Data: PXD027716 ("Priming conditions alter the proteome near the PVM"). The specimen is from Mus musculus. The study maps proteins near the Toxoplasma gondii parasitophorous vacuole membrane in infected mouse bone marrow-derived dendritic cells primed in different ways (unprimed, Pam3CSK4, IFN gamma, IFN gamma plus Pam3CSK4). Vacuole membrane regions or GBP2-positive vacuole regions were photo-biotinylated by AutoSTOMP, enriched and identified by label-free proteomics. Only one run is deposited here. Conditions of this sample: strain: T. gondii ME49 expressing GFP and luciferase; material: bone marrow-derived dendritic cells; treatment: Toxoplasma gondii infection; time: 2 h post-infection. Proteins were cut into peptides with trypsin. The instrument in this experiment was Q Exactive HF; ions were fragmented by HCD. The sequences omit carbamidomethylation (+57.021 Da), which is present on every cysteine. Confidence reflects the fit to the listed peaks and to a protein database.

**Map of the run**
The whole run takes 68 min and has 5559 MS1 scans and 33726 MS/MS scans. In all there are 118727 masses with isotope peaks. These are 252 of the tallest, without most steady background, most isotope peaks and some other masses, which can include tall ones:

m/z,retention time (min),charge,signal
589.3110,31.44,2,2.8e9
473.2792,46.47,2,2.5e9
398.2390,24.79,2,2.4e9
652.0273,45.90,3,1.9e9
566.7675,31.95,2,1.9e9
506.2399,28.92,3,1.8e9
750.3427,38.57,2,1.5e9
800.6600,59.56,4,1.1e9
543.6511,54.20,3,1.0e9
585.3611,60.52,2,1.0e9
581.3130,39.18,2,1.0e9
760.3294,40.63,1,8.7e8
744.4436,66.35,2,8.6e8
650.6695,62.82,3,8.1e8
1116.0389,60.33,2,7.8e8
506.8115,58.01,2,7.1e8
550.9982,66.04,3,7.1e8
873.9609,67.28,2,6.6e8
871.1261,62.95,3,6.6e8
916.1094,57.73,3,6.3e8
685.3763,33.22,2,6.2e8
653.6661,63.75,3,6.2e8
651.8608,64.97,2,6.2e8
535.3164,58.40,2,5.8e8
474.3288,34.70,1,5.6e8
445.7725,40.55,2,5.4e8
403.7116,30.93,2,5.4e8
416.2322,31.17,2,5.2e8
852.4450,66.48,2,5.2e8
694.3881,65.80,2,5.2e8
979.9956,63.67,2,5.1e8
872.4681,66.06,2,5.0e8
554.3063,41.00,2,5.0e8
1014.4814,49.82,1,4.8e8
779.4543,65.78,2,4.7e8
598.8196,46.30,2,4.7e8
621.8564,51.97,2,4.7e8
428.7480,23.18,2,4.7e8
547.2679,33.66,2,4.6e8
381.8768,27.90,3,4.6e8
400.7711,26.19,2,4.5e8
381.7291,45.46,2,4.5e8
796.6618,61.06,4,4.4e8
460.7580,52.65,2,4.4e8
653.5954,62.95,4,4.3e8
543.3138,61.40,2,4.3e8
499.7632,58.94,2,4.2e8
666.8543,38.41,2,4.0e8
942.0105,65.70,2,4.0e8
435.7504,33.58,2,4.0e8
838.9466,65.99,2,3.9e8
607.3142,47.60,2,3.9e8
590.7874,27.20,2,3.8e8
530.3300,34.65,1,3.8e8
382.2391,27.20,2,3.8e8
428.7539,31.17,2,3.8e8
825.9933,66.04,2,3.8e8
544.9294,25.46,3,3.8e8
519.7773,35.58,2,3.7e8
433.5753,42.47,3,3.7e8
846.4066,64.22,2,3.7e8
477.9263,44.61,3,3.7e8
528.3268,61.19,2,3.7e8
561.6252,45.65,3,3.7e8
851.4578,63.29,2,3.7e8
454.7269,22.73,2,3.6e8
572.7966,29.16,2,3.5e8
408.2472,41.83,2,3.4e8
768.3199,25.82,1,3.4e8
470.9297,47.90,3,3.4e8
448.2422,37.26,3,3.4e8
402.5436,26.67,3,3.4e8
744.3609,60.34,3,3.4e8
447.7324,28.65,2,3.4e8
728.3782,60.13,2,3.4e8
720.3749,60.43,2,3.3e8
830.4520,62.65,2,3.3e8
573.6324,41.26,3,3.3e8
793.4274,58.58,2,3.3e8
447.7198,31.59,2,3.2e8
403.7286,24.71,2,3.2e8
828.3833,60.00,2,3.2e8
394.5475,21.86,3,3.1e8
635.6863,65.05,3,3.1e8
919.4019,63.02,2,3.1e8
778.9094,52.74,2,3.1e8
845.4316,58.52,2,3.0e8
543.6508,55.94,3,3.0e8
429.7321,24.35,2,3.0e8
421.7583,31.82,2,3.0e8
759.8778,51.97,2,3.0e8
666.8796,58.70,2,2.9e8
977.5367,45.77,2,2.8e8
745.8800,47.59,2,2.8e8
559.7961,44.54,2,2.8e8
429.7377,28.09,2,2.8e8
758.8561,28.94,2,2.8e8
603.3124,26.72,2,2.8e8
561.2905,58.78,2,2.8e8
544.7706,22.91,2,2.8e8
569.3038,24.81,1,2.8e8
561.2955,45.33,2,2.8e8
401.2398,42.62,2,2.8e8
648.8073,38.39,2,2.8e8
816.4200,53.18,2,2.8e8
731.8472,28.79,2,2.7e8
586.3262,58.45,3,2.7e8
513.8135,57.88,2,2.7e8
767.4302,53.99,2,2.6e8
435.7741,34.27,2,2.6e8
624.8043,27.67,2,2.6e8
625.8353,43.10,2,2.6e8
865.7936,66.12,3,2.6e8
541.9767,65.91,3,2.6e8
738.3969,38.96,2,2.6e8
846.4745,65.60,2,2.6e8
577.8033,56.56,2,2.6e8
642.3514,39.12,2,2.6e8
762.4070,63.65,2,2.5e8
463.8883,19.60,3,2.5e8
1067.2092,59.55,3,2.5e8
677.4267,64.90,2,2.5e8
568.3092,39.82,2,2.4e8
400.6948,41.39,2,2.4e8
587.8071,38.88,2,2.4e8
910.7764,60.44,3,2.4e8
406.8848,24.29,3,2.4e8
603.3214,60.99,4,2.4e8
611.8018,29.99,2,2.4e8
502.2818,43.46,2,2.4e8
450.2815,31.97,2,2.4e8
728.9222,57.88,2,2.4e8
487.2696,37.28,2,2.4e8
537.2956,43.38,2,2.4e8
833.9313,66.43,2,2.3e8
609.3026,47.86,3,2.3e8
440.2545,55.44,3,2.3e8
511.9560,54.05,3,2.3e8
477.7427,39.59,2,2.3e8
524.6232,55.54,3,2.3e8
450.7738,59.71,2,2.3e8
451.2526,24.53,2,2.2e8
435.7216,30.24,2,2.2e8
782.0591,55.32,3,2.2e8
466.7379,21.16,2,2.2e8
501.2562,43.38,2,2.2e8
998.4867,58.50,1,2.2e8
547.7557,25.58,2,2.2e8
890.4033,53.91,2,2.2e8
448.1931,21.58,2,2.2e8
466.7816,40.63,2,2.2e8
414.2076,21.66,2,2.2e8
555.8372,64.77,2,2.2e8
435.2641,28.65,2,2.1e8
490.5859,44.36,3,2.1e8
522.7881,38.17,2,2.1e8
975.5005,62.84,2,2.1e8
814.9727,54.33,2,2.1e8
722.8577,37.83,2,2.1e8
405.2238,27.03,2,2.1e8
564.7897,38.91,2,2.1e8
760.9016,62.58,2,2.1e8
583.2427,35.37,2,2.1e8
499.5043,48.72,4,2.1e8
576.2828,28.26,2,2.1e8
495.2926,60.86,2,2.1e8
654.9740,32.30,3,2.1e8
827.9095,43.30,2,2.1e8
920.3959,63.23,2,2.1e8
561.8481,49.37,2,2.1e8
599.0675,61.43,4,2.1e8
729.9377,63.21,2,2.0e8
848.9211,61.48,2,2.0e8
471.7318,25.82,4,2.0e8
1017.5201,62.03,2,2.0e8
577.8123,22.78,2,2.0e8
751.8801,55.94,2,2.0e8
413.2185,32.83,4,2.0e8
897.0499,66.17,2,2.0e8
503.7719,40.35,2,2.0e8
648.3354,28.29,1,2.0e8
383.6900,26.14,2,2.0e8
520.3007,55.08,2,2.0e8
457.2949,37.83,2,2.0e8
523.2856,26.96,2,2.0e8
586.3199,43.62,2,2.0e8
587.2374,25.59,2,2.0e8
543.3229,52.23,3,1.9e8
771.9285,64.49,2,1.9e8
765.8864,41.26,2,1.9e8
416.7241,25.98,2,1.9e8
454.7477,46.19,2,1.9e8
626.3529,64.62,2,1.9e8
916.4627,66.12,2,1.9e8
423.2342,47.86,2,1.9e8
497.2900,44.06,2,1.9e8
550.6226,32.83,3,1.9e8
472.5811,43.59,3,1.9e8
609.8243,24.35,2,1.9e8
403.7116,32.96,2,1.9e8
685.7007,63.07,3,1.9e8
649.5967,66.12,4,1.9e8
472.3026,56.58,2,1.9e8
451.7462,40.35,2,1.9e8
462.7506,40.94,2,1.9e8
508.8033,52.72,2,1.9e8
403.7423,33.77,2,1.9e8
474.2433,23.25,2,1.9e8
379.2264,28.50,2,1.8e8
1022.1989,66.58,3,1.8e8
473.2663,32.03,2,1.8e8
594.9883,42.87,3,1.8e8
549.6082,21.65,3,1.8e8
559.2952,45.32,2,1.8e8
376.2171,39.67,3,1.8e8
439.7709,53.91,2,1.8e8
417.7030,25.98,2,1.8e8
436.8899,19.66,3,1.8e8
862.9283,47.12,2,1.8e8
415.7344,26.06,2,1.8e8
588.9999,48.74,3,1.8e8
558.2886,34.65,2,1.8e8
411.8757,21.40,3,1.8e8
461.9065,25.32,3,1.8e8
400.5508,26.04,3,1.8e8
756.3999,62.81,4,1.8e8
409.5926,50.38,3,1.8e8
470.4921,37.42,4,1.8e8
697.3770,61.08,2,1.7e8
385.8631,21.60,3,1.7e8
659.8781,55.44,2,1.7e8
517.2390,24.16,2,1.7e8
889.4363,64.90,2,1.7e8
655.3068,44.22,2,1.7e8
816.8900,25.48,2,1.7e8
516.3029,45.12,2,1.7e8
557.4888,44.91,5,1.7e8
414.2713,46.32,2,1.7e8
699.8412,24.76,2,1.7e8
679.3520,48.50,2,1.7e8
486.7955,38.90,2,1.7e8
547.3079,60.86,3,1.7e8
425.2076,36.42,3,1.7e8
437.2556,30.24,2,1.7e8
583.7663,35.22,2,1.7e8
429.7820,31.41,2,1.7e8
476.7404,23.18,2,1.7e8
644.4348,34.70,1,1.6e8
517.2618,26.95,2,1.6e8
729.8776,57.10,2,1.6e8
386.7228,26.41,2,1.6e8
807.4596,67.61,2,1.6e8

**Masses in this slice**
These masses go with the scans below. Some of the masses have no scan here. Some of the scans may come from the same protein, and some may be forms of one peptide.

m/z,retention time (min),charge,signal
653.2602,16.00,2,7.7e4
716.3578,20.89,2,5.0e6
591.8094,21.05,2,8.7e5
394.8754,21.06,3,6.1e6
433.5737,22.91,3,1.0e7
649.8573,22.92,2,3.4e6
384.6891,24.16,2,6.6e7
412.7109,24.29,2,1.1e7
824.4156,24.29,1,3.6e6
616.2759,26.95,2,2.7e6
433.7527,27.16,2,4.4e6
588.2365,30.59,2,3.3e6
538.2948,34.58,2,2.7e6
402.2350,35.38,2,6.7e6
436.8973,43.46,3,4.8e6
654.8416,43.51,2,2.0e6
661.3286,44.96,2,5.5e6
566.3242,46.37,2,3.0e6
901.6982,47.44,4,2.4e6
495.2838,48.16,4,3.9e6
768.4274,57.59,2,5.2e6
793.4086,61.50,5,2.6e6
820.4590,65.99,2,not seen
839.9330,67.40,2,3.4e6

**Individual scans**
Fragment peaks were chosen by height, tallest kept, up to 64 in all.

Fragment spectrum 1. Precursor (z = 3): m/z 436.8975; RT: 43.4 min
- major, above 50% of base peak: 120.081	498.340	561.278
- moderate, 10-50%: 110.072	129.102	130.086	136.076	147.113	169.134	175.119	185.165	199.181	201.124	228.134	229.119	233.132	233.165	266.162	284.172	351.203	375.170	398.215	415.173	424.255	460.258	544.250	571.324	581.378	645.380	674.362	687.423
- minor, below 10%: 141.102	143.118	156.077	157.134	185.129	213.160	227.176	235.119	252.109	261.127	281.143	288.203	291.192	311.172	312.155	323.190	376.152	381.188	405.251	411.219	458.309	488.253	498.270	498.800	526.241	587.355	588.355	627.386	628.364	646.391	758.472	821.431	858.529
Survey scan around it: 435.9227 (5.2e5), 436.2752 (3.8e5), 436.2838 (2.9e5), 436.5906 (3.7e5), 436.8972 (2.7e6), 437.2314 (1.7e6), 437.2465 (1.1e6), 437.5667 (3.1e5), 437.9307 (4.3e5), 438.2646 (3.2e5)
Peak labels: 147.113 y_1 +K | 284.172 y_2 +H | 398.215 y_3 +N | 561.278 y_4 +Y | 281.143 y_4²⁺ | 674.362 y_5 +I | 821.431 y_6 +F | 411.219 y_6²⁺ | 261.127 b_2 +M(ox)I | 375.170 b_4 +GG | 488.253 b_5 +L | 129.102 y_1-H2O | 130.086 y_1-NH3 | 266.162 y_2-H2O | 381.188 y_3-NH3 | 544.250 y_4-NH3 | 311.172 b_4-CH4SO | 424.255 b_5-CH4SO | 571.324 b_6-CH4SO | 233.132 a_2 | 460.258 a_5 | 228.134 IGG internal | 252.109 NH internal | 415.173 YNH internal | 110.072 Imm-H | 120.081 Imm-F | 136.076 Imm-Y
Matches:
  M(ox)IGGLFIYNHK	99%

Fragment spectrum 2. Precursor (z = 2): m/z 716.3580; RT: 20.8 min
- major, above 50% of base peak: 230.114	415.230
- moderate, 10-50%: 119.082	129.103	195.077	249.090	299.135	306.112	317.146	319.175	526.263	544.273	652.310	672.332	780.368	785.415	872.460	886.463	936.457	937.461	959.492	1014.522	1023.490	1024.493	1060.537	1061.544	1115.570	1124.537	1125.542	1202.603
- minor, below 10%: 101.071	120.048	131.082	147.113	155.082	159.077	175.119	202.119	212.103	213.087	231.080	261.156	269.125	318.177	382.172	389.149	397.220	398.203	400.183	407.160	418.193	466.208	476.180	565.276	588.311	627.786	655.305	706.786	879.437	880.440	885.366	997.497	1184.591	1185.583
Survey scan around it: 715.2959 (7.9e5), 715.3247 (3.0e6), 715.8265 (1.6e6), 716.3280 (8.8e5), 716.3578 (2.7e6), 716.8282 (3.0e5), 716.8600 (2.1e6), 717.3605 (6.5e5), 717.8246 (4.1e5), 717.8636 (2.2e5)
Peak labels: 147.113 y_1 +K | 261.156 y_2 +N | 318.177 y_3 +G | 415.230 y_4 +P | 544.273 y_5 +E | 672.332 y_6 +Q | 785.415 y_7 +L | 886.463 y_8 +T | 1014.522 y_9 +Q | 1115.570 y_10 +T | 1202.603 y_11 +S | 230.114 b_2 +TQ | 317.146 b_3 +S | 418.193 b_4 +T | 129.103 y_1-H2O | 397.220 y_4-H2O | 398.203 y_4-NH3 | 526.263 y_5-H2O | 655.305 y_6-NH3 | 997.497 y_9-NH3 | 1184.591 y_11-H2O | 1185.583 y_11-NH3 | 212.103 b_2-H2O | 213.087 b_2-NH3 | 299.135 b_3-H2O | 400.183 b_4-H2O | 202.119 a_2 | 155.082 PG internal | 269.125 PGN internal | 101.071 Imm-Q
Matches:
  TQSTQTLQEPGNK	99%
Likely interfering peptide: SAM(ox)TSGVQSVM(ox)GSR/2 at m/z 715.32, with 159.077 b_2 | 175.119 y_1 | 306.112 b_3 | 319.175 y_3 | 407.160 b_4 | 466.208 y_4 | 565.276 y_5 | 652.310 y_6 | 780.368 y_7 | 879.437 y_8 | 936.457 y_9 | 1023.490 y_10 | 1124.537 y_11

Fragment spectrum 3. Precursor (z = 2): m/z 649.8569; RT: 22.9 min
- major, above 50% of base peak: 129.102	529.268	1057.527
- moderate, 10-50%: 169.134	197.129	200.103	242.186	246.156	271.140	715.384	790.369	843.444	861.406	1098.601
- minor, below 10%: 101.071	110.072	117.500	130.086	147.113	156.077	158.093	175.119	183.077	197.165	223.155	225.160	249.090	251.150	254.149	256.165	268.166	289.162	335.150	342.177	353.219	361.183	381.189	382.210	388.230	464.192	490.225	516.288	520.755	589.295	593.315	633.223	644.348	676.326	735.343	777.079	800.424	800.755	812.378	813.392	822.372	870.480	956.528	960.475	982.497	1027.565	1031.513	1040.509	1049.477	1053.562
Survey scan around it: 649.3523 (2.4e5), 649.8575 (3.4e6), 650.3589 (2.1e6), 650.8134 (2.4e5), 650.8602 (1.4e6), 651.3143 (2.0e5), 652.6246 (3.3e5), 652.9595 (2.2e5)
Peak labels: 175.119 y_1 +R | 246.156 y_2 +A | 361.183 y_3 +D | 490.225 y_4 +E | 589.295 y_5 +V | 676.326 y_6 +S | 790.369 y_7 +N | 861.406 y_8 +A | 960.475 y_9 +V | 1057.527 y_10 +P | 529.268 y_10²⁺ | 593.315 y_11²⁺ +K | 242.186 b_2 +LK | 1053.562 b_10 | 158.093 y_1-NH3 | 1040.509 y_10-NH3 | 520.755 y_10-NH3²⁺ | 225.160 b_2-NH3 | 169.134 PV-CO internal | 197.129 PV internal | 268.166 PVA internal | 382.210 PVAN internal
Matches:
  LKPVANSVEDAR	99%

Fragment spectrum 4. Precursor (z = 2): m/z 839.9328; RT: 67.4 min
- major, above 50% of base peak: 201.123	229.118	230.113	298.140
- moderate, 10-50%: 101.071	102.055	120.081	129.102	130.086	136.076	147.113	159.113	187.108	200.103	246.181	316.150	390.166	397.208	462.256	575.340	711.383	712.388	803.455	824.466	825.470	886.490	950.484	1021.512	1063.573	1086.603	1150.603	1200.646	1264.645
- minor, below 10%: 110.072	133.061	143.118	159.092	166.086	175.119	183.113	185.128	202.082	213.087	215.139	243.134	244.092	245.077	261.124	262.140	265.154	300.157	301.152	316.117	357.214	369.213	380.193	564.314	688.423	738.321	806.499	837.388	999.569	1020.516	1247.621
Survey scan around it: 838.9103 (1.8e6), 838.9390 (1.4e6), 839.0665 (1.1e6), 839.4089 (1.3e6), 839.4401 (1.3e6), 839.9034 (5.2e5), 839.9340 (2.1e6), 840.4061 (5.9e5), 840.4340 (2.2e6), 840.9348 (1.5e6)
Peak labels: 147.113 y_1 +K | 246.181 y_2 +V | 462.256 y_4 +SE | 575.340 y_5 +L | 688.423 y_6 +I | 803.455 y_7 +D | 950.484 y_8 +M(ox) | 1063.573 y_9 +L | 1150.603 y_10 +S | 1264.645 y_11 +N | 229.118 b_2 +DL | 316.150 b_3 +S | 129.102 y_1-H2O | 130.086 y_1-NH3 | 357.214 y_3-H2O | 886.490 y_8-CH4SO | 999.569 y_9-CH4SO | 1086.603 y_10-CH4SO | 1200.646 y_11-CH4SO | 1247.621 y_11-NH3 | 298.140 b_3-H2O | 397.208 b_4-H2O | 201.123 a_2 | 159.113 SV-CO internal | 187.108 SV internal | 202.082 NS internal | 301.152 SVN internal | 102.055 Imm-E
Matches:
  DLSVNSLM(ox)DILSEVK	99%

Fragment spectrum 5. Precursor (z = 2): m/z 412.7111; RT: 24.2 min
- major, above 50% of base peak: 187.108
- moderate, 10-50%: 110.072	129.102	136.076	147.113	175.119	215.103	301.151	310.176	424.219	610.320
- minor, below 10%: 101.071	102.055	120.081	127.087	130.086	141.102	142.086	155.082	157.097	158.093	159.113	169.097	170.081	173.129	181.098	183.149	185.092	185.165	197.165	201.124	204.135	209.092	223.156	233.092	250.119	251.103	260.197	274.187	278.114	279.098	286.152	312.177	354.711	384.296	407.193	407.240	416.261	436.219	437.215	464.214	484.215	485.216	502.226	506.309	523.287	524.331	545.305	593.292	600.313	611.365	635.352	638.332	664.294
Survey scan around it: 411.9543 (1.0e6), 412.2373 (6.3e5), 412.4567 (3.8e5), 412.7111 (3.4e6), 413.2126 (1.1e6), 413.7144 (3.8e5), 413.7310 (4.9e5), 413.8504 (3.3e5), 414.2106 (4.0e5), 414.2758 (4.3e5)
Peak labels: 147.113 y_1 +K | 310.176 y_2 +Y | 424.219 y_3 +N | 523.287 y_4 +V | 610.320 y_5 +S | 215.103 b_2 +DV | 129.102 y_1-H2O | 130.086 y_1-NH3 | 407.193 y_3-NH3 | 593.292 y_5-NH3 | 187.108 a_2 | 250.119 NY-CO internal | 278.114 NY internal | 301.151 SVN internal | 464.214 SVNY internal | 136.076 Imm-Y
Matches:
  DVSVNYK	99%

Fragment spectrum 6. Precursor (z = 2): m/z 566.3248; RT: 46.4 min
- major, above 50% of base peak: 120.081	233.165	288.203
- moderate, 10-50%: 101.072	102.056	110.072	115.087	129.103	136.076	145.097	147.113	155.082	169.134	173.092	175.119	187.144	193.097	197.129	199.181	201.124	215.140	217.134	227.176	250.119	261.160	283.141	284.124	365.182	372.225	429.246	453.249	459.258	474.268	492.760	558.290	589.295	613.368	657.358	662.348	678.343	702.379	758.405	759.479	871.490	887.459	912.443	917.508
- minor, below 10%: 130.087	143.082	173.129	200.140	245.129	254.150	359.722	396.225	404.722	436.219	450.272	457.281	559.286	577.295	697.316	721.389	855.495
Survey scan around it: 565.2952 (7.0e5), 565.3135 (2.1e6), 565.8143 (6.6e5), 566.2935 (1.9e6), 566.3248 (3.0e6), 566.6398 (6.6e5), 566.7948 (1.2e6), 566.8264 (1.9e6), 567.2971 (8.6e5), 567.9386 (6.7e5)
Peak labels: 147.113 y_1 +K | 372.225 y_3 +PQ | 429.246 y_4 +G | 558.290 y_5 +E | 657.358 y_6 +V | 758.405 y_7 +T | 871.490 y_8 +L | 261.160 b_2 +FI | 129.103 y_1-H2O | 130.087 y_1-NH3 | 457.281 b_4-H2O | 233.165 a_2 | 283.141 GPQ internal | 284.124 EGP internal | 101.072 Imm-Q | 102.056 Imm-E | 120.081 Imm-F
Matches:
  FILTVEGPQK	99%

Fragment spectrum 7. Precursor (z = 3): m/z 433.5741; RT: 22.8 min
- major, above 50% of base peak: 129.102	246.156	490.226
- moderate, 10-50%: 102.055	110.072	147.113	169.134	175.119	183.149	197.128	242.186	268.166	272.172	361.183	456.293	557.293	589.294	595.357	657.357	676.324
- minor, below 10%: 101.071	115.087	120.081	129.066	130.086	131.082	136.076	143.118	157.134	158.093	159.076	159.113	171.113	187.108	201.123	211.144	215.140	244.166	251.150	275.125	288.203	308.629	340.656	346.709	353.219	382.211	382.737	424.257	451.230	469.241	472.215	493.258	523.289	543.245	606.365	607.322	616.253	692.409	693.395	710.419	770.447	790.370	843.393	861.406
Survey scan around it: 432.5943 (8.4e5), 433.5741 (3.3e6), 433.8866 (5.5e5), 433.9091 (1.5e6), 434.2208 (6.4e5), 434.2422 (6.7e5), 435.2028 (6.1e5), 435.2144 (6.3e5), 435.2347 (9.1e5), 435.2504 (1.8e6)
Same neutral mass as scan 3, at another charge and at about the same time. Shared peaks include scan 3's y_1, y_2, y_3, y_4, y_5, y_6, y_7 and y_8.
Peak labels: 175.119 y_1 +R | 246.156 y_2 +A | 361.183 y_3 +D | 490.226 y_4 +E | 589.294 y_5 +V | 676.324 y_6 +S | 790.370 y_7 +N | 861.406 y_8 +A | 242.186 b_2 +LK | 710.419 b_7 | 158.093 y_1-NH3 | 472.215 y_4-H2O | 843.393 y_8-H2O | 211.144 b_4-NH3²⁺ | 606.365 b_6-NH3 | 692.409 b_7-H2O | 693.395 b_7-NH3 | 346.709 b_7-H2O²⁺ | 268.166 PVA internal | 382.211 PVAN internal | 469.241 PVANS internal | 102.055 Imm-E
Matches:
  LKPVANSVEDAR	98%

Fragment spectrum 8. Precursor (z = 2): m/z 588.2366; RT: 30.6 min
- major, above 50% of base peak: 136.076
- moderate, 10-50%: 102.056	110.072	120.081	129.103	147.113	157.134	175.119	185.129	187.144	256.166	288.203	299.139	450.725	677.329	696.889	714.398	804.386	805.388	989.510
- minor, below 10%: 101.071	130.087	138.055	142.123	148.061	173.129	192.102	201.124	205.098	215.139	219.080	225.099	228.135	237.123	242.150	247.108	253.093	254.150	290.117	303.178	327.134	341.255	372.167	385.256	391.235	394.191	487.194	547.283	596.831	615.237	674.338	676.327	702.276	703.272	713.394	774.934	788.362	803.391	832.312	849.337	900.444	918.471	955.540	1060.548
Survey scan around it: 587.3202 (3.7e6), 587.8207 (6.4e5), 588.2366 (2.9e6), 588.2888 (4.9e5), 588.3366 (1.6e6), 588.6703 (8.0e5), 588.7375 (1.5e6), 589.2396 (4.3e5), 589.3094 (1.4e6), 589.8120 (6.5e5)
Peak labels: 148.061 y_1 +E | 615.237 y_5 | 849.337 y_7 +FS | 327.134 b_2 +YY | 832.312 y_7-NH3 | 299.139 a_2 | 372.167 FSH internal | 487.194 FSHD internal | 102.056 Imm-E | 110.072 Imm-H | 120.081 Imm-F | 136.076 Imm-Y
Matches:
  YYFSHDTNE	98%
Likely interfering peptide: LAAIQESGVER/2 at m/z 586.82, with 175.119 y_1 | 185.129 b_2 | 256.166 b_3 | 547.283 y_5 | 676.327 y_6 | 804.386 y_7

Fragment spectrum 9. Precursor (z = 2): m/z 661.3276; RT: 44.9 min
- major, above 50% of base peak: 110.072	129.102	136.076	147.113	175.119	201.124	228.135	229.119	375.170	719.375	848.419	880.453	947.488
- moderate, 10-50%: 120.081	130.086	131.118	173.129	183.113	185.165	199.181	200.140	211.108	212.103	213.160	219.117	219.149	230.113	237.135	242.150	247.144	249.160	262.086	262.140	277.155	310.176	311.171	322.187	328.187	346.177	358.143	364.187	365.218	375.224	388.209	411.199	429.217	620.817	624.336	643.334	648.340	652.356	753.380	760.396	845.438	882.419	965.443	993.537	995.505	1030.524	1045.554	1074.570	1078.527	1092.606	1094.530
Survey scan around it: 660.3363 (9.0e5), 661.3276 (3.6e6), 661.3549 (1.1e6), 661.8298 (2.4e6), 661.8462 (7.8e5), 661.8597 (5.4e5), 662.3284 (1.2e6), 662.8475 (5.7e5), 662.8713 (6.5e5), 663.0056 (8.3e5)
Peak labels: 147.113 y_1 +K | 262.140 y_2 +D | 375.224 y_3 +L | 648.340 y_5 +CL | 719.375 y_6 +A | 848.419 y_7 +E | 947.488 y_8 +V | 1094.530 y_9 +M(ox) | 228.135 b_2 +LN | 375.170 b_3 +M(ox) | 129.102 y_1-H2O | 130.086 y_1-NH3 | 1030.524 y_9-CH4SO | 211.108 b_2-NH3 | 311.171 b_3-CH4SO | 358.143 b_3-NH3 | 200.140 a_2
Matches:
  LNM(ox)VEACLLDK	99%
Likely interfering peptide: EVVLEEGTTAFK/2 at m/z 661.85, with 229.119 b_2 | 328.187 b_3 | 365.218 y_3 | 624.336 y_6 | 753.380 y_7 | 882.419 y_8 | 995.505 y_9

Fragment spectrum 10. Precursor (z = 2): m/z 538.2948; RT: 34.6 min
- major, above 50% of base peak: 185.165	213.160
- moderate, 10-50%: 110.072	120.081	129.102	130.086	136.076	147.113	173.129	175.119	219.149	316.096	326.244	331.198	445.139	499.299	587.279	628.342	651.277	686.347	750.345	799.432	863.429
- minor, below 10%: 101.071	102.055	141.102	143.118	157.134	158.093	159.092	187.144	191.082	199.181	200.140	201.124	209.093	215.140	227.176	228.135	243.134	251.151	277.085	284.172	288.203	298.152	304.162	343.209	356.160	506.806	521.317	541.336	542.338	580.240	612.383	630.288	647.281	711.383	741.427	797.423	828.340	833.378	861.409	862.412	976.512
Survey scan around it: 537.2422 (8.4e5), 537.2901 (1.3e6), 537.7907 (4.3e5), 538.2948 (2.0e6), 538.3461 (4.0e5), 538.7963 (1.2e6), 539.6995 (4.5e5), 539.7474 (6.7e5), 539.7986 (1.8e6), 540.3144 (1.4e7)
Peak labels: 175.119 y_1 +R | 304.162 y_2 +E | 580.240 y_4 +M(ox)E | 651.277 y_5 +A | 750.345 y_6 +V | 863.429 y_7 +L | 976.512 y_8 +L | 213.160 b_2 +VL | 326.244 b_3 +L | 158.093 y_1-NH3 | 587.279 y_5-CH4SO | 686.347 y_6-CH4SO | 799.432 y_7-CH4SO | 185.165 a_2 | 102.055 Imm-E
Matches:
  VLLVAM(ox)EER	99%

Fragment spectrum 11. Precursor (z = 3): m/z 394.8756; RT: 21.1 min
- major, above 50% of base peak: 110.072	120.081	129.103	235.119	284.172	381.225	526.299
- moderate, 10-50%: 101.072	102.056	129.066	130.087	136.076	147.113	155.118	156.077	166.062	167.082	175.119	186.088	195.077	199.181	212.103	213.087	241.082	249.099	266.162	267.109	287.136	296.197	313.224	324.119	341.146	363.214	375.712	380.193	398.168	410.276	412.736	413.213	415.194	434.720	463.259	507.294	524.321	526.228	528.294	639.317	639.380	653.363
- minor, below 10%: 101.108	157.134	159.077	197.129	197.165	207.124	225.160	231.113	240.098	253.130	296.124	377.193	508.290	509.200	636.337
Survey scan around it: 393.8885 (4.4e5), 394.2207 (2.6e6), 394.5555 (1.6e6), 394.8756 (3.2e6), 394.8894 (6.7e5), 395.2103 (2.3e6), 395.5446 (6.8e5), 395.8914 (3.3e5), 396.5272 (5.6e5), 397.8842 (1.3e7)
Peak labels: 147.113 y_1 +K | 284.172 y_2 +H | 413.213 y_3 +E | 526.299 y_4 +L | 639.380 y_5 +L | 412.736 y_7²⁺ +GQ | 463.259 y_8²⁺ +T | 129.103 y_1-H2O | 130.087 y_1-NH3 | 266.162 y_2-H2O | 508.290 y_4-H2O | 375.712 y_6-NH3²⁺ | 240.098 b_2-H2O | 241.082 b_2-NH3 | 341.146 b_3-H2O | 398.168 b_4-H2O | 526.228 b_5-H2O | 101.072 a_1 | 287.136 TGQ internal | 380.193 LEH internal | 101.108 Imm-K | 102.056 Imm-E | 110.072 Imm-H
Matches:
  QETGQLLEHK	99%
Likely interfering peptide: KLAPNEFPHK/3 at m/z 394.22, with 313.224 b_3 | 381.225 y_3 | 410.276 b_4 | 524.321 b_5 | 528.294 y_4 | 653.363 b_6

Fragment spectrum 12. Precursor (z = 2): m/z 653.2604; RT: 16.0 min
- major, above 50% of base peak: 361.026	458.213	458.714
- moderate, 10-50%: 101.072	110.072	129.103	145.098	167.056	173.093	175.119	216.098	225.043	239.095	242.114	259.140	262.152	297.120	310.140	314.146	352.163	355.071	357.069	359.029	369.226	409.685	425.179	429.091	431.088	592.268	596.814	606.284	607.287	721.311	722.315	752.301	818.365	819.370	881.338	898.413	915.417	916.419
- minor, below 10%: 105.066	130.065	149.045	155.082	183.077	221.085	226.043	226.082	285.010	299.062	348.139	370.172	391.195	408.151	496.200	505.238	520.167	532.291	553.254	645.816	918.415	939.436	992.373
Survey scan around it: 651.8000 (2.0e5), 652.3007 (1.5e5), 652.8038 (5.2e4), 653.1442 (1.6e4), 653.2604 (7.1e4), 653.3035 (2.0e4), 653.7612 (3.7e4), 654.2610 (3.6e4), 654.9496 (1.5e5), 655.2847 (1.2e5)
Peak labels: 175.119 y_1 +R | 262.152 y_2 +S | 391.195 y_3 +E | 505.238 y_4 +N | 592.268 y_5 +S | 752.301 y_6 +C | 881.338 y_7 +E | 183.077 b_2 +(pyro)-QA | 297.120 b_3 +N | 425.179 b_4 +Q | 992.373 y_8-NH3 | 496.200 y_8-H2O²⁺ | 408.151 b_4-NH3 | 155.082 a_2 | 101.072 Imm-Q
Matches:
  (pyro)-QANQECSNESR	99%

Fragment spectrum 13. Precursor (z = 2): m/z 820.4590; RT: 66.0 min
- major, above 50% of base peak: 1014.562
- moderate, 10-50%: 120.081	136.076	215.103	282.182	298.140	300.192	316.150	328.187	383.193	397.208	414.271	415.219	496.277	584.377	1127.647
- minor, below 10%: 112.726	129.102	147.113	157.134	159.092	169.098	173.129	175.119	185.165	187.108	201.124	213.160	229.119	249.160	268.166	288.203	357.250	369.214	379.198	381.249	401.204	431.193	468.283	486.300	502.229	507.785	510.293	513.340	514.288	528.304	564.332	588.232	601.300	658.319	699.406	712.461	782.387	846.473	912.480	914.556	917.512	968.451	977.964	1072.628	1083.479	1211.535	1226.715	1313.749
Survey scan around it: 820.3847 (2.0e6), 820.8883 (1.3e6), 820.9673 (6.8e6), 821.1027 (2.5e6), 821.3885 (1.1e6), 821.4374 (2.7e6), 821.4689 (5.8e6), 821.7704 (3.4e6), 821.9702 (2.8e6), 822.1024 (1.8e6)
Peak labels: nothing assigned
Matches: no peptide assigned
Part of the spectrum fits: ALPDM(ox)EVVGLNFSSATTPELLLK/3 at m/z 821.10, with 147.113 y_1 | 282.182 b_3 | 397.208 b_4 | 712.461 y_6 | 914.556 y_8 | 1072.628 y_10

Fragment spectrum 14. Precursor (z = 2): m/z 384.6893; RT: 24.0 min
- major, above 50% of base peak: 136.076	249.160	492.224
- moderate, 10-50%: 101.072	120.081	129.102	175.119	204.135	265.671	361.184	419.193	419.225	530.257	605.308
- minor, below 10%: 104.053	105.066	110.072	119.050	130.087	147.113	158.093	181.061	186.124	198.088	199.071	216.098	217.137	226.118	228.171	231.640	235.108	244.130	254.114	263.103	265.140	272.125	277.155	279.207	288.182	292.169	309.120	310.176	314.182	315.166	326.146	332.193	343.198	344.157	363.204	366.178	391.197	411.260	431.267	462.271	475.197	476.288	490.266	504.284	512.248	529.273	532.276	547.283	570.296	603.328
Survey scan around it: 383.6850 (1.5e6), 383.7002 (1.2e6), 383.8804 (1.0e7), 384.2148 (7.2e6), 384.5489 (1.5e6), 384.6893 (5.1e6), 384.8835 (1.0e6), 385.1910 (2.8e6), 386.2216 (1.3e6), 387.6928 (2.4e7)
Peak labels: nothing assigned
Matches: none found

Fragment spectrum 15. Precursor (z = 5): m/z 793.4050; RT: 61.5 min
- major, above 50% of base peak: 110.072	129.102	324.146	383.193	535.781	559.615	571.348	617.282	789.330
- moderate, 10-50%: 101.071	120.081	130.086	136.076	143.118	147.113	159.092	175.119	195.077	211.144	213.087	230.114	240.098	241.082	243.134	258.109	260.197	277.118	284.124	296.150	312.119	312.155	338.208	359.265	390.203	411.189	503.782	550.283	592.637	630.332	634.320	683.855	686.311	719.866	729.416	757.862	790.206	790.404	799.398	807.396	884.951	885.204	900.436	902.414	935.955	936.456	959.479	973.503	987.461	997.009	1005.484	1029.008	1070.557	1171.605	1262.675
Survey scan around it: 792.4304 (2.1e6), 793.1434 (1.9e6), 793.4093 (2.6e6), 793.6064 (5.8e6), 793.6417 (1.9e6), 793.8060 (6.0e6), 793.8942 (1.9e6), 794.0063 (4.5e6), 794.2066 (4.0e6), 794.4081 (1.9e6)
Peak labels: 147.113 y_1 +K | 260.197 y_2 +L | 359.265 y_3 +V | 571.348 y_5 +PD | 729.416 y_7 +SA | 973.503 y_9 +PM(ox) | 1070.557 y_10 +P | 535.781 y_10²⁺ | 1171.605 y_11 +T | 1029.008 y_18²⁺ | 258.109 b_2 +QE | 129.102 y_1-H2O | 130.086 y_1-NH3 | 503.782 y_10-CH4SO²⁺ | 997.009 y_18-CH4SO²⁺ | 240.098 b_2-H2O | 241.082 b_2-NH3 | 312.119 b_3-NH3 | 411.189 b_4-NH3 | 686.311 b_6-H2O | 799.398 b_7-H2O | 719.866 b_13-H2O²⁺ | 101.071 a_1 | 230.114 a_2 | 211.144 IP internal | 213.087 PD internal | 243.134 EI internal | 277.118 FE internal | 284.124 PGE internal | 312.155 PDV internal | 383.193 APDV internal | 390.203 FEI internal | 110.072 Imm-H | 120.081 Imm-F | 136.076 Imm-Y
Matches:
  QEAVFEILDKPGETHVIPYEM(ox)LHVTPPM(ox)SAPDVLK	90%

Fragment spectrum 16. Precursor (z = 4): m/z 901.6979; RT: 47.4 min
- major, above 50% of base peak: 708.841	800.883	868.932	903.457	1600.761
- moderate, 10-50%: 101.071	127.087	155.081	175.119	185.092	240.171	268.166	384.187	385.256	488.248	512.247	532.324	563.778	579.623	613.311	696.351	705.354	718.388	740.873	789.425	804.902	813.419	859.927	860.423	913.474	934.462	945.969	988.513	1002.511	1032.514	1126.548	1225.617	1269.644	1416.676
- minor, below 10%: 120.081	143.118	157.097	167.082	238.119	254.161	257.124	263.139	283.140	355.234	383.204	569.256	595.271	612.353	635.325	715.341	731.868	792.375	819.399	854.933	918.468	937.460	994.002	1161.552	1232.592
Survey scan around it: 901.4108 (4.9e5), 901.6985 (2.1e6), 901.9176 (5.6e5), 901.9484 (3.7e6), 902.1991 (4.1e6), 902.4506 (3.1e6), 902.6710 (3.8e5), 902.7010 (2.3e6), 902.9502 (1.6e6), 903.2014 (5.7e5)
Peak labels: 175.119 y_1 +R | 385.256 y_3 +PL | 532.324 y_4 +F | 718.388 y_6 +GE | 789.425 y_7 +A | 918.468 y_8 +E | 1032.514 y_9 +N | 1161.552 y_10 +E | 1232.592 y_11 +A | 1416.676 y_13 +PS | 708.841 y_13²⁺ | 1600.761 y_15 +PS | 800.883 y_15²⁺ | 934.462 y_18²⁺ +PGI | 254.161 b_2 +RP | 383.204 b_3 +E | 612.353 b_5 +TK | 1126.548 b_11 | 563.778 b_11²⁺ | 1225.617 b_12 +V | 613.311 b_12²⁺ | 705.354 b_14²⁺ +PS | 740.873 b_15²⁺ +A | 804.902 b_16²⁺ +Q | 868.932 b_17²⁺ +Q | 579.623 b_17³⁺ | 945.969 b_19²⁺ +PG | 1002.511 b_20²⁺ +I | 792.375 y_15-NH3²⁺ | 696.351 b_14-H2O²⁺ | 731.868 b_15-H2O²⁺ | 859.927 b_17-H2O²⁺ | 860.423 b_17-NH3²⁺ | 994.002 b_20-NH3²⁺ | 127.087 PG-CO internal | 155.081 PG internal | 157.097 PS-CO internal | 167.082 PS-H2O internal | 185.092 PS internal | 257.124 QQ internal | 268.166 PGI internal | 283.140 QPG internal | 384.187 PSAQ internal | 512.247 PSAQQ internal | 569.256 PSPSAE internal | 101.071 Imm-Q | 120.081 Imm-F
Matches:
  RPETKPGSTGDVPSAQQPGIPSPSAENEAGEFPLR	99%

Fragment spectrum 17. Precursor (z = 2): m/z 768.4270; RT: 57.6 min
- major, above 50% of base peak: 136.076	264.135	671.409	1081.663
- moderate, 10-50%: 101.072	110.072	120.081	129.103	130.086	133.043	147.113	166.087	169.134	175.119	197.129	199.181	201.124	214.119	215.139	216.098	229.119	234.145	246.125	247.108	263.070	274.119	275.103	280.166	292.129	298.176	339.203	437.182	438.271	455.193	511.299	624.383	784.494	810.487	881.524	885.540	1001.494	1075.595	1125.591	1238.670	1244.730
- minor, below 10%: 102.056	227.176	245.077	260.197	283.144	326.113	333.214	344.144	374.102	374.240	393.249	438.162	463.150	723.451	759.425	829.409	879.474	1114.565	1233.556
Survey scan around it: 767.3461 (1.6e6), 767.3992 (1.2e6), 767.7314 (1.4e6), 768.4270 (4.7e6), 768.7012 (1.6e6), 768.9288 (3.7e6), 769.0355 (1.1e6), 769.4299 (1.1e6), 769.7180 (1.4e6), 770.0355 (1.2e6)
Peak labels: 147.113 y_1 +K | 234.145 y_2 +S | 333.214 y_3 +V | 671.409 y_6 +PLQ | 784.494 y_7 +I | 885.540 y_8 +T | 1081.663 y_10 +PV | 1244.730 y_11 +Y | 292.129 b_2 +QY | 455.193 b_3 +Y | 129.103 y_1-H2O | 130.086 y_1-NH3 | 274.119 b_2-H2O | 275.103 b_2-NH3 | 437.182 b_3-H2O | 438.162 b_3-NH3 | 101.072 a_1 | 264.135 a_2 | 759.425 prec-H2O²⁺ | 169.134 PV-CO internal | 197.129 PV internal | 201.124 VT internal | 215.139 TI internal | 280.166 PVT-H2O internal | 298.176 PVT internal | 339.203 PLQ internal | 438.271 PLQV internal | 136.076 Imm-Y
Matches:
  QYYPVTIPLQVSK	99%

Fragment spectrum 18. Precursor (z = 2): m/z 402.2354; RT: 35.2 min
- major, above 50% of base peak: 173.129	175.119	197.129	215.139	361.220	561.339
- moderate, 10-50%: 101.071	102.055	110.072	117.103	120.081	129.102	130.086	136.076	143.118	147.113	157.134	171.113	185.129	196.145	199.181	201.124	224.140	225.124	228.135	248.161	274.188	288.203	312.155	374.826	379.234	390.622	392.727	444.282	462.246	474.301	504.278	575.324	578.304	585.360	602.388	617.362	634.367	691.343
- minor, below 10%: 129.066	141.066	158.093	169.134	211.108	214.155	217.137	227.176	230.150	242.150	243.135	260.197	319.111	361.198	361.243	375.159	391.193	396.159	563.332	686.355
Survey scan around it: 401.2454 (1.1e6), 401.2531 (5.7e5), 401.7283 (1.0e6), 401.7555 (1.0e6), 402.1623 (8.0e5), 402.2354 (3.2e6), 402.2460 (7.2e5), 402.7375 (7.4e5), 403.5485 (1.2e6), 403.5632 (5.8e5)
Peak labels: 175.119 y_1 +R | 274.188 y_2 +V | 361.220 y_3 +S | 474.301 y_4 +L | 561.339 y_5 +S | 243.135 b_2 +EL | 158.093 y_1-NH3 | 225.124 b_2-H2O | 312.155 b_3-H2O | 102.055 a_1 | 215.139 a_2
Matches:
  ELSLSVR	98%

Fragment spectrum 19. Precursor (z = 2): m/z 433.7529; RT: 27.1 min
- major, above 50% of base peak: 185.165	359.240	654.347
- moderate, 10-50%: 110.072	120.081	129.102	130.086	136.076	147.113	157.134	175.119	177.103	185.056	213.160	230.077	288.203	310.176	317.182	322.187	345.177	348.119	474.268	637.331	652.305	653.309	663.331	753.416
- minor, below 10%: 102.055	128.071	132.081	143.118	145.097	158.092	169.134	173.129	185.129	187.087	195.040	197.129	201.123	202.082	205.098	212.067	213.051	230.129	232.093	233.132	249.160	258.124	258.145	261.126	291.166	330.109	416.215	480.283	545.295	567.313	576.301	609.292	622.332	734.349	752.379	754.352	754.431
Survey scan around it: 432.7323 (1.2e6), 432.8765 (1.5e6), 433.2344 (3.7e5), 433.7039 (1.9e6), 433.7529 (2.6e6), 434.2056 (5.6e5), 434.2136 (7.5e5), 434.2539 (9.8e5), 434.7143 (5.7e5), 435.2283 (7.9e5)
Peak labels: 147.113 y_1 +K | 310.176 y_2 +Y | 480.283 y_4 +GI | 567.313 y_5 +S | 654.347 y_6 +S | 753.416 y_7 +V | 213.160 b_2 +LV | 129.102 y_1-H2O | 130.086 y_1-NH3 | 185.165 a_2 | 232.093 SSG internal | 258.145 SGI internal | 345.177 SSGI internal | 136.076 Imm-Y
Matches:
  LVSSGIYK	99%

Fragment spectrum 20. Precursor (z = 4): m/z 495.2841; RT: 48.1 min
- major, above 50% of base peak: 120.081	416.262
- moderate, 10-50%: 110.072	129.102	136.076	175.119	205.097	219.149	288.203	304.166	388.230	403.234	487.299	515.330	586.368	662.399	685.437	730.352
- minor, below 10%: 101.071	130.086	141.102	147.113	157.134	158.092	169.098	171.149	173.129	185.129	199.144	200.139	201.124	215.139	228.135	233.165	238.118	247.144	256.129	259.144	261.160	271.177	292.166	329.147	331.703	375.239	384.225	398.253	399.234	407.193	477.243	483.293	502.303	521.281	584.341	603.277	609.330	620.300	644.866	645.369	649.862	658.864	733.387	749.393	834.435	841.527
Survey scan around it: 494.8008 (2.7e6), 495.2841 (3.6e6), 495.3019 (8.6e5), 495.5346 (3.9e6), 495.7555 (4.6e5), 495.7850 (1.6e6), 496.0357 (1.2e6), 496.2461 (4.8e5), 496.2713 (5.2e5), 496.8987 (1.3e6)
Peak labels: 175.119 y_1 +R | 288.203 y_2 +L | 416.262 y_3 +Q | 515.330 y_4 +V | 662.399 y_5 +F | 331.703 y_5²⁺ | 292.166 b_2 +YK | 407.193 b_3 +D | 620.300 b_5 +VN | 733.387 b_6 +I | 834.435 b_7 +T | 609.330 b_11²⁺ | 658.864 b_12²⁺ +V | 158.092 y_1-NH3 | 271.177 y_2-NH3 | 398.253 y_3-H2O | 399.234 y_3-NH3 | 645.369 y_5-NH3 | 603.277 b_5-NH3 | 649.862 b_12-H2O²⁺ | 141.102 PA-CO internal | 169.098 PA internal | 200.139 NI-CO internal | 215.139 IT internal | 219.149 VF-CO internal | 228.135 NI internal | 238.118 PAS-H2O internal | 247.144 VF internal | 256.129 PAS internal | 329.147 DVN internal | 384.225 KPAS internal | 101.071 Imm-Q | 120.081 Imm-F | 136.076 Imm-Y
Matches:
  YKDVNITKPASVFVQLR	98%

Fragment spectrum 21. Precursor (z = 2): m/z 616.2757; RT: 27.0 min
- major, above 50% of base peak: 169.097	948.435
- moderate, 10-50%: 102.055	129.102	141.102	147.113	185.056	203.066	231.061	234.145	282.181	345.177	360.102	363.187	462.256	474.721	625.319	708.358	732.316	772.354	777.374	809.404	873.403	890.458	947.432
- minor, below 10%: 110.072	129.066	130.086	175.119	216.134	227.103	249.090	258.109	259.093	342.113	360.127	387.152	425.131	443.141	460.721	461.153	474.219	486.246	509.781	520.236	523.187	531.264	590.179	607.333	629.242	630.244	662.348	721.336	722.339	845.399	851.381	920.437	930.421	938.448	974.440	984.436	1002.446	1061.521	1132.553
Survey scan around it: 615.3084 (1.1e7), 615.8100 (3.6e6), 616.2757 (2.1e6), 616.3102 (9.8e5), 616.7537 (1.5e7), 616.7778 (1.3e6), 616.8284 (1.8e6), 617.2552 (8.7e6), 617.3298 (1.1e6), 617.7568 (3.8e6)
Peak labels: 175.119 y_1 +R | 520.236 y_4 +EES | 732.316 y_6 +PD | 845.399 y_7 +L | 974.440 y_8 +E | 129.066 b_2 +GA | 258.109 b_3 +E | 387.152 b_4 +E | 102.055 Imm-E
Matches:
  GAEELPDEESR	90%

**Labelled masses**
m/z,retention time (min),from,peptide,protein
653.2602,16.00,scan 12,(pyro)-QANQECSNESR,Jak2
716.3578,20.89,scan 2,TQSTQTLQEPGNK,Pirb
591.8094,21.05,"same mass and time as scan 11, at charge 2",QETGQLLEHK,Aldh3b1
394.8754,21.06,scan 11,QETGQLLEHK,Aldh3b1
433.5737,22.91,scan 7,LKPVANSVEDAR,Rftn1
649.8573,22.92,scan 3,LKPVANSVEDAR,Rftn1
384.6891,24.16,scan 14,unassigned,-
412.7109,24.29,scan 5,DVSVNYK,Sqor
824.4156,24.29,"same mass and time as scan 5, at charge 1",DVSVNYK,Sqor
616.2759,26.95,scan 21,GAEELPDEESR,Ccdc93
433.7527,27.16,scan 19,LVSSGIYK,Ano6
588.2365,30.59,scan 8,YYFSHDTNE,Uba6
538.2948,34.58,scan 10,VLLVAM(ox)EER,Aldh3b1
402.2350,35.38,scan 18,ELSLSVR,Sqor
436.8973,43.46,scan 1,M(ox)IGGLFIYNHK,Ap2m1
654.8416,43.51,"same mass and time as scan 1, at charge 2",M(ox)IGGLFIYNHK,Ap2m1
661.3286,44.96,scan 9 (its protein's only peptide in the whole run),LNM(ox)VEACLLDK,Ifi30 (rests on one peptide)
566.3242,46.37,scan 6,FILTVEGPQK,Pirb
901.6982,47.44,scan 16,RPETKPGSTGDVPSAQQPGIPSPSAENEAGEFPLR,Rftn1
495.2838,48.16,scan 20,YKDVNITKPASVFVQLR,Nfkb1
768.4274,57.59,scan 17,QYYPVTIPLQVSK,Rftn1
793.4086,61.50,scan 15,QEAVFEILDKPGETHVIPYEM(ox)LHVTPPM(ox)SAPDVLK,Sqor
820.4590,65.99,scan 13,unassigned,-
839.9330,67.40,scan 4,DLSVNSLM(ox)DILSEVK,Uba6

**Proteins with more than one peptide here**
- Scans 2 and 6: 2 peptides of Paired immunoglobulin-like receptor B (Pirb, P97484). These scans cover residues 153-162 and 265-277 of its 841 residues.
- Scans 3, 7, 16 and 17: 3 peptides of Raftlin (Rftn1, Q6A0D4). These scans cover residues 177-188, 220-254 and 296-308 of its 554 residues.
- Scans 4 and 8: 2 peptides of Ubiquitin-like modifier-activating enzyme 6 (Uba6, Q8C7R4). These scans cover residues 777-791 and 1045-1053 of its 1053 residues.
- Scans 5, 15 and 18: 3 peptides of Sulfide:quinone oxidoreductase, mitochondrial (Sqor, Q9R112). These scans cover residues 95-101, 254-260 and 271-305 of its 450 residues.
- Scans 10 and 11: 2 peptides of Aldehyde dehydrogenase family 3 member B1 (Aldh3b1, Q80VQ0). These scans cover residues 171-180 and 453-461 of its 468 residues.